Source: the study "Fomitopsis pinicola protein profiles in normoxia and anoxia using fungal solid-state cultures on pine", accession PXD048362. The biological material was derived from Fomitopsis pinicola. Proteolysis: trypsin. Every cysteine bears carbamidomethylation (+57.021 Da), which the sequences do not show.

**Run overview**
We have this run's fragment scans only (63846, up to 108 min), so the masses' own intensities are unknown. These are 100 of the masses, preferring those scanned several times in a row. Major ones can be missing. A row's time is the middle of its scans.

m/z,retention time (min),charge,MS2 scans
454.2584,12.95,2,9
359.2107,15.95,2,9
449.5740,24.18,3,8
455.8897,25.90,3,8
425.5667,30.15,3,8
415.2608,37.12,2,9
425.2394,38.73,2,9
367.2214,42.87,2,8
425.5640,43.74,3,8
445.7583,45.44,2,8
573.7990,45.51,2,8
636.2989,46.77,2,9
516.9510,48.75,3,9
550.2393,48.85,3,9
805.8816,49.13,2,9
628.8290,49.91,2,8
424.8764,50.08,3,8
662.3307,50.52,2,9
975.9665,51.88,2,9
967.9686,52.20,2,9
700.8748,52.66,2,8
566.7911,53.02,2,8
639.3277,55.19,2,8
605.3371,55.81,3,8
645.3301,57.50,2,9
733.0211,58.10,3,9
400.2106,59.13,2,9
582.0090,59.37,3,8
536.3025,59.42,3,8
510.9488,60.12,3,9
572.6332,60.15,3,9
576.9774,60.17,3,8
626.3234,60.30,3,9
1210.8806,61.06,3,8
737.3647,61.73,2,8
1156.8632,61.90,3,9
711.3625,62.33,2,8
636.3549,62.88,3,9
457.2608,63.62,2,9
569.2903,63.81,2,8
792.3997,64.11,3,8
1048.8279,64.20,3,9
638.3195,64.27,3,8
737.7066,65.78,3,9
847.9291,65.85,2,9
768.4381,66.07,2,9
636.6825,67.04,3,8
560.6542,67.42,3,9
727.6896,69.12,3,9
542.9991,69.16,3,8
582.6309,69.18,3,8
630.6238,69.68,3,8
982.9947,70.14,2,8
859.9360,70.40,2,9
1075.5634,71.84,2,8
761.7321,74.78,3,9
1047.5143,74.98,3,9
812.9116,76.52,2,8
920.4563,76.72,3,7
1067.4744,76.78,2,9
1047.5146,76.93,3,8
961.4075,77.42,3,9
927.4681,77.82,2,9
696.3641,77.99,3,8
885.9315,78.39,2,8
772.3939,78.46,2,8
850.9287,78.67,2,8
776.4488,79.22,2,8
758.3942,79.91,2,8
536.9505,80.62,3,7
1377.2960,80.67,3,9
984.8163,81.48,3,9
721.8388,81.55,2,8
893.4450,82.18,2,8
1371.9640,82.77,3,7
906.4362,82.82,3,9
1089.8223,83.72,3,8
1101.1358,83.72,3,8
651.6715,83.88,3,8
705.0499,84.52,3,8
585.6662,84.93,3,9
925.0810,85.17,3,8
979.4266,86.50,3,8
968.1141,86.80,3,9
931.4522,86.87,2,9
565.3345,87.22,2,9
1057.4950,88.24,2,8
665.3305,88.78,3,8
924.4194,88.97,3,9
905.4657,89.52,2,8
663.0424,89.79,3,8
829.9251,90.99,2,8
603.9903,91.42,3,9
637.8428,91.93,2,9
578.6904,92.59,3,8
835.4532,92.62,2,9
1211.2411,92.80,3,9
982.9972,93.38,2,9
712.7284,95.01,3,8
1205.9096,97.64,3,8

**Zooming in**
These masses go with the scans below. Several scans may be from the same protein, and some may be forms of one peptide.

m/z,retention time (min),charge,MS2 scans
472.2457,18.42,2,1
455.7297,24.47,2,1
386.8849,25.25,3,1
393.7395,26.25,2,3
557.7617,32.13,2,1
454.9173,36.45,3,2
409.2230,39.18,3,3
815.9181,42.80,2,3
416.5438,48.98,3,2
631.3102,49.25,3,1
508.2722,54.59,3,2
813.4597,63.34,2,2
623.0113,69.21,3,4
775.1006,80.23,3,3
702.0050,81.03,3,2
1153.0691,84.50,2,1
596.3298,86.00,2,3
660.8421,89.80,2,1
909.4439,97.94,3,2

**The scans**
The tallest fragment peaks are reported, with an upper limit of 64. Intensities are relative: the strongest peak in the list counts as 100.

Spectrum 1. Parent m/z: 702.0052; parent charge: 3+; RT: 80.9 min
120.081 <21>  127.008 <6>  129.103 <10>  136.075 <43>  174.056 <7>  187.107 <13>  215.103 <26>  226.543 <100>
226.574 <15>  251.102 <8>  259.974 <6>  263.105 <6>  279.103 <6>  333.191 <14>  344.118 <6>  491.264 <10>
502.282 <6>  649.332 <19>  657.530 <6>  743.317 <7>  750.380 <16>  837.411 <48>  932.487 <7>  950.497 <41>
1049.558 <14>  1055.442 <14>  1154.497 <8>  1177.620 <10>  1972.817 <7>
Ranking: not identified

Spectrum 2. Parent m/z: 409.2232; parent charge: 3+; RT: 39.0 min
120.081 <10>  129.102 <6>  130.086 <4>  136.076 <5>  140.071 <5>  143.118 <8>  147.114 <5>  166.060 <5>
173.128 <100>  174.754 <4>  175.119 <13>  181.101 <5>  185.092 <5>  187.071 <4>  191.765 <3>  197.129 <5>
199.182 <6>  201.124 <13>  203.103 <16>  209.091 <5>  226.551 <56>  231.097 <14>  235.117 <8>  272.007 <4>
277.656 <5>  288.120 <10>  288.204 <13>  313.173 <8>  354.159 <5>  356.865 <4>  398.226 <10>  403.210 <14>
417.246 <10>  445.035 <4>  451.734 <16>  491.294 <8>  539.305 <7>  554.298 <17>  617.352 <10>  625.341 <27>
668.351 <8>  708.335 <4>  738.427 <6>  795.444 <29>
Ranking:
- SLTEGLAHELR (prob. 0.99)
Source protein: NAD-binding protein (FOMPIDRAFT_161313, S8E5A6, Fomitopsis schrenkii)
Explained peaks: a2 173.128, y1 175.119, EG internal 187.071, b2 201.124, TE-CO internal 203.103, TE internal 231.097, y4^2 277.656, TEG internal 288.120, y2 288.204, y5^2 313.173, y7^2 398.226, y3 417.246, y4 554.298, y5 625.341, y6 738.427, y7 795.444

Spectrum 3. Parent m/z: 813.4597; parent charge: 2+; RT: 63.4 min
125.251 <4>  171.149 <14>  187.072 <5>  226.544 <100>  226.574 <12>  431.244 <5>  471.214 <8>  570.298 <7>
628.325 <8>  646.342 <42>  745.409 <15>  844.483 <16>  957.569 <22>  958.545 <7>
Ranking:
- VVGEANVLVVPTDVSK (prob. 0.90)
Source protein: NAD-binding protein (FOMPIDRAFT_161313, S8E5A6, Fomitopsis schrenkii)
Explained peaks: a2 171.149, GE internal 187.072, b6 570.298, y6-H2O 628.325, y6 646.342, y7 745.409, y8 844.483, y9 957.569

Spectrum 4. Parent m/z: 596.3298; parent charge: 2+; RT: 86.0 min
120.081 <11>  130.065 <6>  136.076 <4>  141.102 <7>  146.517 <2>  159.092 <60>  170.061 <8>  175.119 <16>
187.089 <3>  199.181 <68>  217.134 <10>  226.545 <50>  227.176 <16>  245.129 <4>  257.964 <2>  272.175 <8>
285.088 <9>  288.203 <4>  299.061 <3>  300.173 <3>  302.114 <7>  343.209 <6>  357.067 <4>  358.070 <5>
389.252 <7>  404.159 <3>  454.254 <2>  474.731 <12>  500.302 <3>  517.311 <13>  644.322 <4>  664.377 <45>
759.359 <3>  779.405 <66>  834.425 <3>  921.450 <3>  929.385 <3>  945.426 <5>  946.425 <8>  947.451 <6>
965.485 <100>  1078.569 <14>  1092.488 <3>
Ranking:
- LLWDFQTLR (prob. 0.99)
Source protein: Alpha-mannosidase (FOMPIDRAFT_129991, S8DQ91, Fomitopsis schrenkii)
Explained peaks: imm. F 120.081, imm. W 159.092, y1 175.119, a2 199.181, b2 227.176, LW-CO internal 272.175, y2 288.203, LW internal 300.173, WD internal 302.114, y3 389.252, y7-NH3^2 474.731, y4 517.311, y5 664.377, y6 779.405, y7 965.485, y8 1078.569

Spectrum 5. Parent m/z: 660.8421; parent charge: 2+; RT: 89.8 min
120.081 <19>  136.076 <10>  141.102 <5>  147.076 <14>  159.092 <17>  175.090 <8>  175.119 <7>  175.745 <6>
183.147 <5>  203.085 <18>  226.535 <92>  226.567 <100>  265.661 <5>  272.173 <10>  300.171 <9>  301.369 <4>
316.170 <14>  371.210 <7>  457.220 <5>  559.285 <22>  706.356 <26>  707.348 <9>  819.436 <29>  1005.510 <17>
Ranking:
- MALWLFPEGTR (prob. 0.99)
Source protein: 1-acyl-sn-glycerol-3-phosphate acyltransferase (FOMPIDRAFT_1024484, S8E5V4, Fomitopsis schrenkii)
Explained peaks: imm. F 120.081, imm. W 159.092, a2 175.090, y1 175.119, b2 203.085, b3 316.170, ALW internal 371.210, y5 559.285, y6 706.356, y7 819.436, y8 1005.510

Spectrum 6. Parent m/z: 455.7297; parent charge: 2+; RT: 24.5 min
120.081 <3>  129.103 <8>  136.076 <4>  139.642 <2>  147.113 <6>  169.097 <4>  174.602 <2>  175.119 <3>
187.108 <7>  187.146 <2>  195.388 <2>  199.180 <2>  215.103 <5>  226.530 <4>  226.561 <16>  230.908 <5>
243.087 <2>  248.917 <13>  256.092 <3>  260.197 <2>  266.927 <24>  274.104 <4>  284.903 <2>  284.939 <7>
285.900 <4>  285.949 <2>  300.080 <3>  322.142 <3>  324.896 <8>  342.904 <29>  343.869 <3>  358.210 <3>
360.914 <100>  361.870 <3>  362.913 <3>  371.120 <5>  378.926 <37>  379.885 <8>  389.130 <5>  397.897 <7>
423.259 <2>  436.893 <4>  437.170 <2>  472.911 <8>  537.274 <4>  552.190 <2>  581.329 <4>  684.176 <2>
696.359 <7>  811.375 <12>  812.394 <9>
Ranking:
- VDDSAYIK (prob. 0.90)
Source protein: Alpha-mannosidase (FOMPIDRAFT_129991, S8DQ91, Fomitopsis schrenkii)
Explained peaks: y1-H2O 129.103, imm. Y 136.076, y1 147.113, a2 187.108, b2 215.103, y2 260.197, y3 423.259, y5 581.329, y6 696.359, y7 811.375

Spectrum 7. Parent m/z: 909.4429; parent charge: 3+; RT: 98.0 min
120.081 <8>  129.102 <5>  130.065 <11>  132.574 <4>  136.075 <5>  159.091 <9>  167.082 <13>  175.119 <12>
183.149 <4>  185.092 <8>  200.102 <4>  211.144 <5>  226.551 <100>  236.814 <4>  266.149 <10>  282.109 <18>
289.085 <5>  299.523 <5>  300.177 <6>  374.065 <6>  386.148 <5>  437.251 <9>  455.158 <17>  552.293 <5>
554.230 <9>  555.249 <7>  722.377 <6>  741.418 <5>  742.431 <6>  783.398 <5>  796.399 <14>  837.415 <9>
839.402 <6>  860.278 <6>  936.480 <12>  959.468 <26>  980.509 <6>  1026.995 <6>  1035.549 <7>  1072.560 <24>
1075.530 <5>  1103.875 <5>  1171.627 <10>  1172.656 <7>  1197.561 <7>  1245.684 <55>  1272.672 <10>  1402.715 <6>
Ranking:
- NGNEKPAGAWTAQETVLYMLDYVR (prob. 0.90)
Source protein: NAD-binding protein (FOMPIDRAFT_161313, S8E5A6, Fomitopsis schrenkii)
Explained peaks: imm. Y 136.075, imm. W 159.091, y1 175.119, AGA internal 200.102, y3 437.251, b11-NH3^2 555.249, y6 796.399, b9 839.402, y7 959.468, y8 1072.560, y9 1171.627, b12 1197.561, y10 1272.672

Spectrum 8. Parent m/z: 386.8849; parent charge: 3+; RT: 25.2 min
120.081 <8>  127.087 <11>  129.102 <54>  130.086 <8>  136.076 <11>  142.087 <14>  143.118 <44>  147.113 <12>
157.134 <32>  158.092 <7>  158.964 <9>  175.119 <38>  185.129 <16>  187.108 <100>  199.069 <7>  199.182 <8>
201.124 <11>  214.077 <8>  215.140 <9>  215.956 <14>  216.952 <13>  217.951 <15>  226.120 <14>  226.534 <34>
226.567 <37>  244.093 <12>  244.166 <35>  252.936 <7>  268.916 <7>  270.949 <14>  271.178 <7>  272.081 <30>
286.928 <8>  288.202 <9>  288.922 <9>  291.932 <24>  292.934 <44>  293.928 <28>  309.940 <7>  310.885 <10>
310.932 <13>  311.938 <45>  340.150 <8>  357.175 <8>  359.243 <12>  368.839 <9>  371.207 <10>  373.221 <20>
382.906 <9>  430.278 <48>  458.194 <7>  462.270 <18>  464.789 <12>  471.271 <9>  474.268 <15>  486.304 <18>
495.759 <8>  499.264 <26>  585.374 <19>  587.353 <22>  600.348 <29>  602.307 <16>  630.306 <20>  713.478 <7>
Ranking:
- VRDQMVAALR (prob. 0.95)
Source protein: 1-acyl-sn-glycerol-3-phosphate acyltransferase (FOMPIDRAFT_1024484, S8E5V4, Fomitopsis schrenkii)
Explained peaks: b2-NH3^2 120.081, y1-NH3 158.092, y1 175.119, y2-NH3 271.178, y2 288.202, y3 359.243, b3 371.207, y4 430.278, a4 471.271, b4 499.264, a5 602.307, b5 630.306

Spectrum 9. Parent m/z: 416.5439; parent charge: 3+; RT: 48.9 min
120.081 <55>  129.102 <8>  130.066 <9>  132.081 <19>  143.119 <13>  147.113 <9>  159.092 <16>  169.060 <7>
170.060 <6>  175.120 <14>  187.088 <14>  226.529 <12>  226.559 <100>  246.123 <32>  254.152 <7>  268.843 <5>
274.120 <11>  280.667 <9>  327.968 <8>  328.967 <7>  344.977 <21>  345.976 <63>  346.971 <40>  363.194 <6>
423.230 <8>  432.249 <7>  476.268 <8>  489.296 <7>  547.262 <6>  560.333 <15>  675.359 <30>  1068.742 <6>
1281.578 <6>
Ranking:
- SWEGIDAWRK (prob. 0.99)
Source protein: NAD-binding protein (FOMPIDRAFT_161313, S8E5A6, Fomitopsis schrenkii)
Explained peaks: y1-H2O 129.102, y1 147.113, imm. W 159.092, a2 246.123, b2 274.120, y4^2 280.667, y3 489.296, y4 560.333, y5 675.359

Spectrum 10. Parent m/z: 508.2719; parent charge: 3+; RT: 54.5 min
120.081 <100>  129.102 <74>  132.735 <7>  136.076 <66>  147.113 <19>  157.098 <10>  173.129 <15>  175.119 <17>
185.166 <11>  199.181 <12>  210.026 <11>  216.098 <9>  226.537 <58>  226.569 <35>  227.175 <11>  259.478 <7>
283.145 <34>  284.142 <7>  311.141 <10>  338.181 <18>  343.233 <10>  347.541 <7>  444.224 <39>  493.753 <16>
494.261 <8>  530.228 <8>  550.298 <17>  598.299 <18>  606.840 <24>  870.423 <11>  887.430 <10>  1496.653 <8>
Ranking:
- FYILVPDNETRR (prob. 0.99)
Source protein: NAD-binding protein (FOMPIDRAFT_161313, S8E5A6, Fomitopsis schrenkii)
Explained peaks: imm. F 120.081, imm. Y 136.076, y1 175.119, IL-CO internal 199.181, IL internal 227.175, a2 283.145, b2 311.141, y5^2 338.181, y7^2 444.224, y8^2 493.753, y9^2 550.298, y10^2 606.840, y7 887.430

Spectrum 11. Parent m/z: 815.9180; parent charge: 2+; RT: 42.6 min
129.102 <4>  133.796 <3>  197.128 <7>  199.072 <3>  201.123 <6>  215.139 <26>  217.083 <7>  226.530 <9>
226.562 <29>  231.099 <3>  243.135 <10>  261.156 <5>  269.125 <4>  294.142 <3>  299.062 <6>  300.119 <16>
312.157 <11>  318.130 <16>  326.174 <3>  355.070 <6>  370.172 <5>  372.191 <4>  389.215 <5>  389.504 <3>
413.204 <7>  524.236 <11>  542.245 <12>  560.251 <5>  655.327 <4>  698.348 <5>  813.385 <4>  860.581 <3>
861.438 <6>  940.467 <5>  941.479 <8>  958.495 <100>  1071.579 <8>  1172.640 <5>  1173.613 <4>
Ranking:
- EISETLPGNTSLQNK (prob. 0.99)
Source protein: Alpha-mannosidase (FOMPIDRAFT_129991, S8DQ91, Fomitopsis schrenkii)
Explained peaks: y1-H2O 129.102, SE-H2O internal 199.072, IS internal 201.123, a2 215.139, SE internal 217.083, ET internal 231.099, b2 243.135, y2 261.156, PGN internal 269.125, SET-H2O internal 300.119, b3-H2O 312.157, SET internal 318.130, PGNT internal 370.172, y3-NH3 372.191, y3 389.215, b5-H2O 542.245, b5 560.251, b6-H2O 655.327, y8 861.438, y9-H2O 940.467, y9-NH3 941.479, y9 958.495, y10 1071.579, y11 1172.640

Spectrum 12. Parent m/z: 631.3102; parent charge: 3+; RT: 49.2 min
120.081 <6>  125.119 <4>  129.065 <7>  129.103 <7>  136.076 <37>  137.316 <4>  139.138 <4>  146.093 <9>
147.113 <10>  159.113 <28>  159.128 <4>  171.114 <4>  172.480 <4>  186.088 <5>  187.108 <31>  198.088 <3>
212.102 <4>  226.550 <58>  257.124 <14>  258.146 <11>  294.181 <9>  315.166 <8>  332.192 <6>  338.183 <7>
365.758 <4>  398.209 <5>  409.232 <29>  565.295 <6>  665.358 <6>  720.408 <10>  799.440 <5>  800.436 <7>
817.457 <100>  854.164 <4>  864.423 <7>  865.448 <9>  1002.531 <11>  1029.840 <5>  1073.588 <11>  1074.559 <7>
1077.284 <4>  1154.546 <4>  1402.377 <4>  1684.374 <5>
Ranking:
- LSHLVDAEYGNQGVDFK (prob. 0.90)
Source protein: Trehalase (FOMPIDRAFT_96258, S8FJS7, Fomitopsis schrenkii)
Explained peaks: imm. F 120.081, y1-H2O 129.103, imm. Y 136.076, y1 147.113, y2 294.181, b3 338.183, y5 565.295, b6 665.358, y8 864.423, b8 865.448

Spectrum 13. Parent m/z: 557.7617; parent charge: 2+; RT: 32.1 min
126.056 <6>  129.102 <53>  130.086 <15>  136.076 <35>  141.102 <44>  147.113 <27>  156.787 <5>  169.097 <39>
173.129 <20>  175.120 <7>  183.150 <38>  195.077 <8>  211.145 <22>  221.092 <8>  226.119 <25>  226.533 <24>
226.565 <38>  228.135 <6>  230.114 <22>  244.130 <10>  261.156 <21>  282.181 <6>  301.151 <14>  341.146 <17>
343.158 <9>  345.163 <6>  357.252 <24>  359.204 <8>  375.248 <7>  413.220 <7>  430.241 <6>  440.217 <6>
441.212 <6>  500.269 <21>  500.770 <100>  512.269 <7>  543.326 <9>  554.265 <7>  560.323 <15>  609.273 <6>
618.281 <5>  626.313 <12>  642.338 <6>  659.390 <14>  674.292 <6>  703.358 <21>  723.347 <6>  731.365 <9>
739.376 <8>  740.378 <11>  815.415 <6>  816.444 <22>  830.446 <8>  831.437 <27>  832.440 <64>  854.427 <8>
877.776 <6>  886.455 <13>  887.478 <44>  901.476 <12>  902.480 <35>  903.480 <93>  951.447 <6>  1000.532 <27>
Ranking:
- YGYLEDAQR (prob. 0.90)
Source protein: Trehalase (FOMPIDRAFT_96258, S8FJS7, Fomitopsis schrenkii)
Explained peaks: imm. Y 136.076, y1 175.120, b2 221.092, y5 618.281, y6 731.365, y8 951.447

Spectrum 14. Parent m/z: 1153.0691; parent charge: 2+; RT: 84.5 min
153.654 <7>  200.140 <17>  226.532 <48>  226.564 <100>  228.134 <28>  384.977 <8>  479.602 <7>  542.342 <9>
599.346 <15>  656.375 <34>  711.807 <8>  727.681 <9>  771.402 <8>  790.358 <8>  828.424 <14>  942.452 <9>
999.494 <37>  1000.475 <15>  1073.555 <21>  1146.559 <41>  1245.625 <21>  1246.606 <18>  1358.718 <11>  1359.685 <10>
Ranking:
- NLESSDTSLLVFGNGDGGGGPLAK (prob. 0.90)
Source protein: Alpha-mannosidase (FOMPIDRAFT_129991, S8DQ91, Fomitopsis schrenkii)
Explained peaks: a2 200.140, b2 228.134, y7 599.346, y8 656.375, y9 771.402, y10 828.424, y11 942.452, y12 999.494, y13 1146.559, y14 1245.625, y15 1358.718

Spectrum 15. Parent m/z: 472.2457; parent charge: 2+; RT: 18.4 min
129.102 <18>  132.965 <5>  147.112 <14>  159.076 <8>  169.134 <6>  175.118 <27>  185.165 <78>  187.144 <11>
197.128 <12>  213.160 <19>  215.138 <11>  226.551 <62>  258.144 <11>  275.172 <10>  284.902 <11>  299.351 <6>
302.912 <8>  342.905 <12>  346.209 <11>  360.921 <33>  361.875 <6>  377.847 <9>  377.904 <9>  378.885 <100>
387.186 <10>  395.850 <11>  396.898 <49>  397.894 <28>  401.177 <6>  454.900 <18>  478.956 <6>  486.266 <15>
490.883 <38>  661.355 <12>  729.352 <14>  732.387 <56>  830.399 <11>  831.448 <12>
Ranking:
- LTENPVDR (prob. 0.90)
Source protein: Trehalase (FOMPIDRAFT_96258, S8FJS7, Fomitopsis schrenkii)
Explained peaks: y1 175.118, a2 187.144, b2-H2O 197.128, b2 215.138, y4 486.266, y6 729.352, y7 830.399

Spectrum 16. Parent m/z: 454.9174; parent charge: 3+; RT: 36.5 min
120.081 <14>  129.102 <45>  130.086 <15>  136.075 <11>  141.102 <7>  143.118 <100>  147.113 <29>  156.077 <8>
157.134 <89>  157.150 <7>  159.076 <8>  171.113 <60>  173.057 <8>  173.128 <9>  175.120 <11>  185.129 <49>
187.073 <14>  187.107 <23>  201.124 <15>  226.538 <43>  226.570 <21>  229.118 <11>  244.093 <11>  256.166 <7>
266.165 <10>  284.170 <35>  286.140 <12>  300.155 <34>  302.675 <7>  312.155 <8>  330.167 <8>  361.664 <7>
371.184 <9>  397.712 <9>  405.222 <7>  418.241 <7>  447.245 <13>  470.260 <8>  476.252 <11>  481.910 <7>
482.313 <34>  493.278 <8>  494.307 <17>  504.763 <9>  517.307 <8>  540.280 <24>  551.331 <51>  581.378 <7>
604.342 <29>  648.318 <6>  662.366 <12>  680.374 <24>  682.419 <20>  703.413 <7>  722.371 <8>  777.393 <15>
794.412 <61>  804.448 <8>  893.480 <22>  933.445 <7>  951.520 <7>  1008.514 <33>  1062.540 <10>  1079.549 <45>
Ranking:
- VAIADVNEGPLHK (prob. 0.99)
Source protein: NAD-binding protein (FOMPIDRAFT_161313, S8E5A6, Fomitopsis schrenkii)
Explained peaks: y1-H2O 129.102, y1-NH3 130.086, a2 143.118, y1 147.113, AI-CO internal 157.134, AD-CO internal 159.076, b2 171.113, AI internal 185.129, AD internal 187.073, NE internal 244.093, AIA internal 256.166, y2 284.170, ADV internal 286.140, IAD internal 300.155, y7^2 397.712, GPLH internal 405.222, y8^2 447.245, b5 470.260, y4 494.307, y9^2 504.763, y10^2 540.280, y5 551.331, y6-H2O 662.366, y6 680.374, y7-NH3 777.393, y7 794.412, y8 893.480, y9 1008.514, b11-NH3 1062.540, y10 1079.549

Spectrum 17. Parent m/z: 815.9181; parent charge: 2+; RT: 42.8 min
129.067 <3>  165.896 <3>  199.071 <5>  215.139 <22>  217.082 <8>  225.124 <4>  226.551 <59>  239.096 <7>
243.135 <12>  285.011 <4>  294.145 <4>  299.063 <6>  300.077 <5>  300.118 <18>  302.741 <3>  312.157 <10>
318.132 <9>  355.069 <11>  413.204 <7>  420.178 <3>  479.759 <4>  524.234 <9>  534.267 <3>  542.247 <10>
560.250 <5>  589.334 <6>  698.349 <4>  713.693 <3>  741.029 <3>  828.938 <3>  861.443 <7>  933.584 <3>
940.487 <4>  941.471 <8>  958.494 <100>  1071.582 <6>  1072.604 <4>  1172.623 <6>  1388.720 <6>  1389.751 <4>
The same precursor as scan 11 and at about the same time. Recurring here: scan 11's b2, b5, y8, y9, y10 and y11.
Ranking:
- EISETLPGNTSLQNK (prob. 0.99)
Source protein: Alpha-mannosidase (FOMPIDRAFT_129991, S8DQ91, Fomitopsis schrenkii)
Explained peaks: SE-H2O internal 199.071, a2 215.139, SE internal 217.082, b2-H2O 225.124, b2 243.135, SET-H2O internal 300.118, b3-H2O 312.157, SET internal 318.132, y9^2 479.759, b5-H2O 542.247, b5 560.250, y5 589.334, y8 861.443, y9-H2O 940.487, b9 941.471, y9 958.494, y10 1071.582, y11 1172.623, y13 1388.720

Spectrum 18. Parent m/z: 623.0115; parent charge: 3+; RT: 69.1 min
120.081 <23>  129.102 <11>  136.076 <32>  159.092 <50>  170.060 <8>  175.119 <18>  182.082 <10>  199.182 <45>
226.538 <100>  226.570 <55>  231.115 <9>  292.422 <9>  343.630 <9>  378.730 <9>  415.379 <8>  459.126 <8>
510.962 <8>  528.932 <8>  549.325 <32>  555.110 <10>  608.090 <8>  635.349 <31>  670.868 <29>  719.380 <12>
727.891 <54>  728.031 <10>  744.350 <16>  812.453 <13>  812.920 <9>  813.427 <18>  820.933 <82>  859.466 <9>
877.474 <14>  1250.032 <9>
Ranking:
- ILWNAGDLVEGRPALSR (prob. 0.99)
Source protein: NAD-binding protein (FOMPIDRAFT_161313, S8E5A6, Fomitopsis schrenkii)
Explained peaks: imm. W 159.092, y1 175.119, a2 199.182, y7^2 378.730, y10^2 549.325, y12^2 635.349, y13^2 670.868, y14-NH3^2 719.380, y14^2 727.891, y15^2 820.933, y16^2 877.474

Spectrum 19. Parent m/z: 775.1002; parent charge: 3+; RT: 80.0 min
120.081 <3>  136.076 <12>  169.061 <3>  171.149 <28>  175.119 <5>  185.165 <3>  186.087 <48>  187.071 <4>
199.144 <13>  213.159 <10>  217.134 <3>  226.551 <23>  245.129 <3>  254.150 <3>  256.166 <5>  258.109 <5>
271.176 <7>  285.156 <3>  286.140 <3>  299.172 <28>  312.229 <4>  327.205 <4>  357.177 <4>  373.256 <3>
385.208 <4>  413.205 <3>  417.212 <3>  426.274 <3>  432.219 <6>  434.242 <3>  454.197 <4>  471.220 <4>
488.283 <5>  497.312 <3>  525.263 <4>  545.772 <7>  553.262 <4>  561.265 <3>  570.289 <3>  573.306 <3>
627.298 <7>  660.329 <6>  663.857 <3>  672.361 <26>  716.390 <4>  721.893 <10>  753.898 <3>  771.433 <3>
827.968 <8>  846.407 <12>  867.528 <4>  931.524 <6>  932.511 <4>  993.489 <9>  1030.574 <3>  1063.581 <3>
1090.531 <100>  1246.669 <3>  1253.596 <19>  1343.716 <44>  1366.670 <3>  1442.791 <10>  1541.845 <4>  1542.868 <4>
Relative to scan 3, the neutral mass is about 697.37 Da heavier. The peaks in common include that scan's b6. Shifted by that mass: that scan's y6 to 1343.716 (y12 here), y7 to 1442.791 (y13 here), y8 to 1541.845 (y14 here).
Ranking:
- VVGEANVLVVPTDVSKLDDVVR (prob. 0.99)
Source protein: NAD-binding protein (FOMPIDRAFT_161313, S8E5A6, Fomitopsis schrenkii)
Explained peaks: a2 171.149, y1 175.119, b2 199.144, b3 256.166, GEA internal 258.109, ANV internal 285.156, VGE internal 286.140, VLV internal 312.229, NVL internal 327.205, VGEA internal 357.177, y3 373.256, b4 385.208, VPTD internal 413.205, NVLV internal 426.274, y4 488.283, b6-NH3 553.262, b6 570.289, y10^2 573.306, y12-NH3^2 663.857, y12^2 672.361, y6 716.390, y13^2 721.893, y14^2 771.433, y15^2 827.968, y8 931.524, y9 1030.574, y11 1246.669, y12 1343.716, y13 1442.791, y14 1541.845

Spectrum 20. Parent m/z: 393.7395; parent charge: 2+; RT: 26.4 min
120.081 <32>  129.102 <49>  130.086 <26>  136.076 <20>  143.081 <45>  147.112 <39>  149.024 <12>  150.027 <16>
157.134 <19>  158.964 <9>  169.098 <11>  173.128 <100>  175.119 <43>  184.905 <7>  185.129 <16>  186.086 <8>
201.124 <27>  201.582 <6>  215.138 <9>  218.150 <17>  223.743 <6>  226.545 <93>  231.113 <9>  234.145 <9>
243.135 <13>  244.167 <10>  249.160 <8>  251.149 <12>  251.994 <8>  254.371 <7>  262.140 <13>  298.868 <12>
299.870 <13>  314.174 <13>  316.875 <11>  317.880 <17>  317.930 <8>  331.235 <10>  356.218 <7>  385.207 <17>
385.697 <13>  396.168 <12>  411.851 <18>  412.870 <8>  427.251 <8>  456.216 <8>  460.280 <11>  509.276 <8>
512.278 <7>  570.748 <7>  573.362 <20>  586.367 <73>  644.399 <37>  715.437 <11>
Ranking:
- AAALELAK (prob. 0.99)
Source protein: NAD-binding protein (FOMPIDRAFT_161313, S8E5A6, Fomitopsis schrenkii)
Explained peaks: y1-H2O 129.102, y1-NH3 130.086, b2 143.081, y1 147.112, y2-NH3 201.124, y2 218.150, ALE internal 314.174, y3 331.235, LEL internal 356.218, AALE internal 385.207, y4 460.280, y5 573.362, y6 644.399, y7 715.437

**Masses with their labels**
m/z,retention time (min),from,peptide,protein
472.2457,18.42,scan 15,LTENPVDR,Trehalase (S8FJS7)
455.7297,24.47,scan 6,VDDSAYIK,Alpha-mannosidase (S8DQ91)
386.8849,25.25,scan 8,VRDQMVAALR,1-acyl-sn-glycerol-3-phosphate acyltransferase (S8E5V4)
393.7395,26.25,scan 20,AAALELAK,NAD-binding protein (S8E5A6)
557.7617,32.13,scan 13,YGYLEDAQR,Trehalase (S8FJS7)
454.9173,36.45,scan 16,VAIADVNEGPLHK,NAD-binding protein (S8E5A6)
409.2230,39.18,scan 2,SLTEGLAHELR,NAD-binding protein (S8E5A6)
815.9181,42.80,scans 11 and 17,EISETLPGNTSLQNK,Alpha-mannosidase (S8DQ91)
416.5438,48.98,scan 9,SWEGIDAWRK,NAD-binding protein (S8E5A6)
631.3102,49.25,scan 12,LSHLVDAEYGNQGVDFK,Trehalase (S8FJS7)
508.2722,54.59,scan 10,FYILVPDNETRR,NAD-binding protein (S8E5A6)
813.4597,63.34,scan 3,VVGEANVLVVPTDVSK,NAD-binding protein (S8E5A6)
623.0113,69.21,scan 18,ILWNAGDLVEGRPALSR,NAD-binding protein (S8E5A6)
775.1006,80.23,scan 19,VVGEANVLVVPTDVSKLDDVVR,NAD-binding protein (S8E5A6)
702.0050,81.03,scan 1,unknown,-
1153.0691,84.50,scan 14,NLESSDTSLLVFGNGDGGGGPLAK,Alpha-mannosidase (S8DQ91)
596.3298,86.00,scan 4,LLWDFQTLR,Alpha-mannosidase (S8DQ91)
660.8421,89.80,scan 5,MALWLFPEGTR,1-acyl-sn-glycerol-3-phosphate acyltransferase (S8E5V4)
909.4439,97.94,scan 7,NGNEKPAGAWTAQETVLYMLDYVR,NAD-binding protein (S8E5A6)

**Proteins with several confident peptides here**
- Scans 2, 3, 7, 9, 10, 16, 18, 19 and 20: 9 peptides of NAD-binding protein (FOMPIDRAFT_161313, S8E5A6, Fomitopsis schrenkii). These scans cover residues 56-63, 68-80, 88-109, 136-145, 201-211, 238-261, 265-276 and 283-299 of its 320 residues.
- Scans 4, 6, 11, 14 and 17: 4 peptides of Alpha-mannosidase (FOMPIDRAFT_129991, S8DQ91, Fomitopsis schrenkii). These scans cover residues 60-67, 220-243 and 487-510 of its 1120 residues.
- Scans 5 and 8: 2 peptides of 1-acyl-sn-glycerol-3-phosphate acyltransferase (FOMPIDRAFT_1024484, S8E5V4, Fomitopsis schrenkii). These scans cover residues 173-183 and 256-265 of its 365 residues.
- Scans 12, 13 and 15: 3 peptides of Trehalase (FOMPIDRAFT_96258, S8FJS7, Fomitopsis schrenkii). These scans cover residues 158-165, 646-654 and 683-699 of its 777 residues.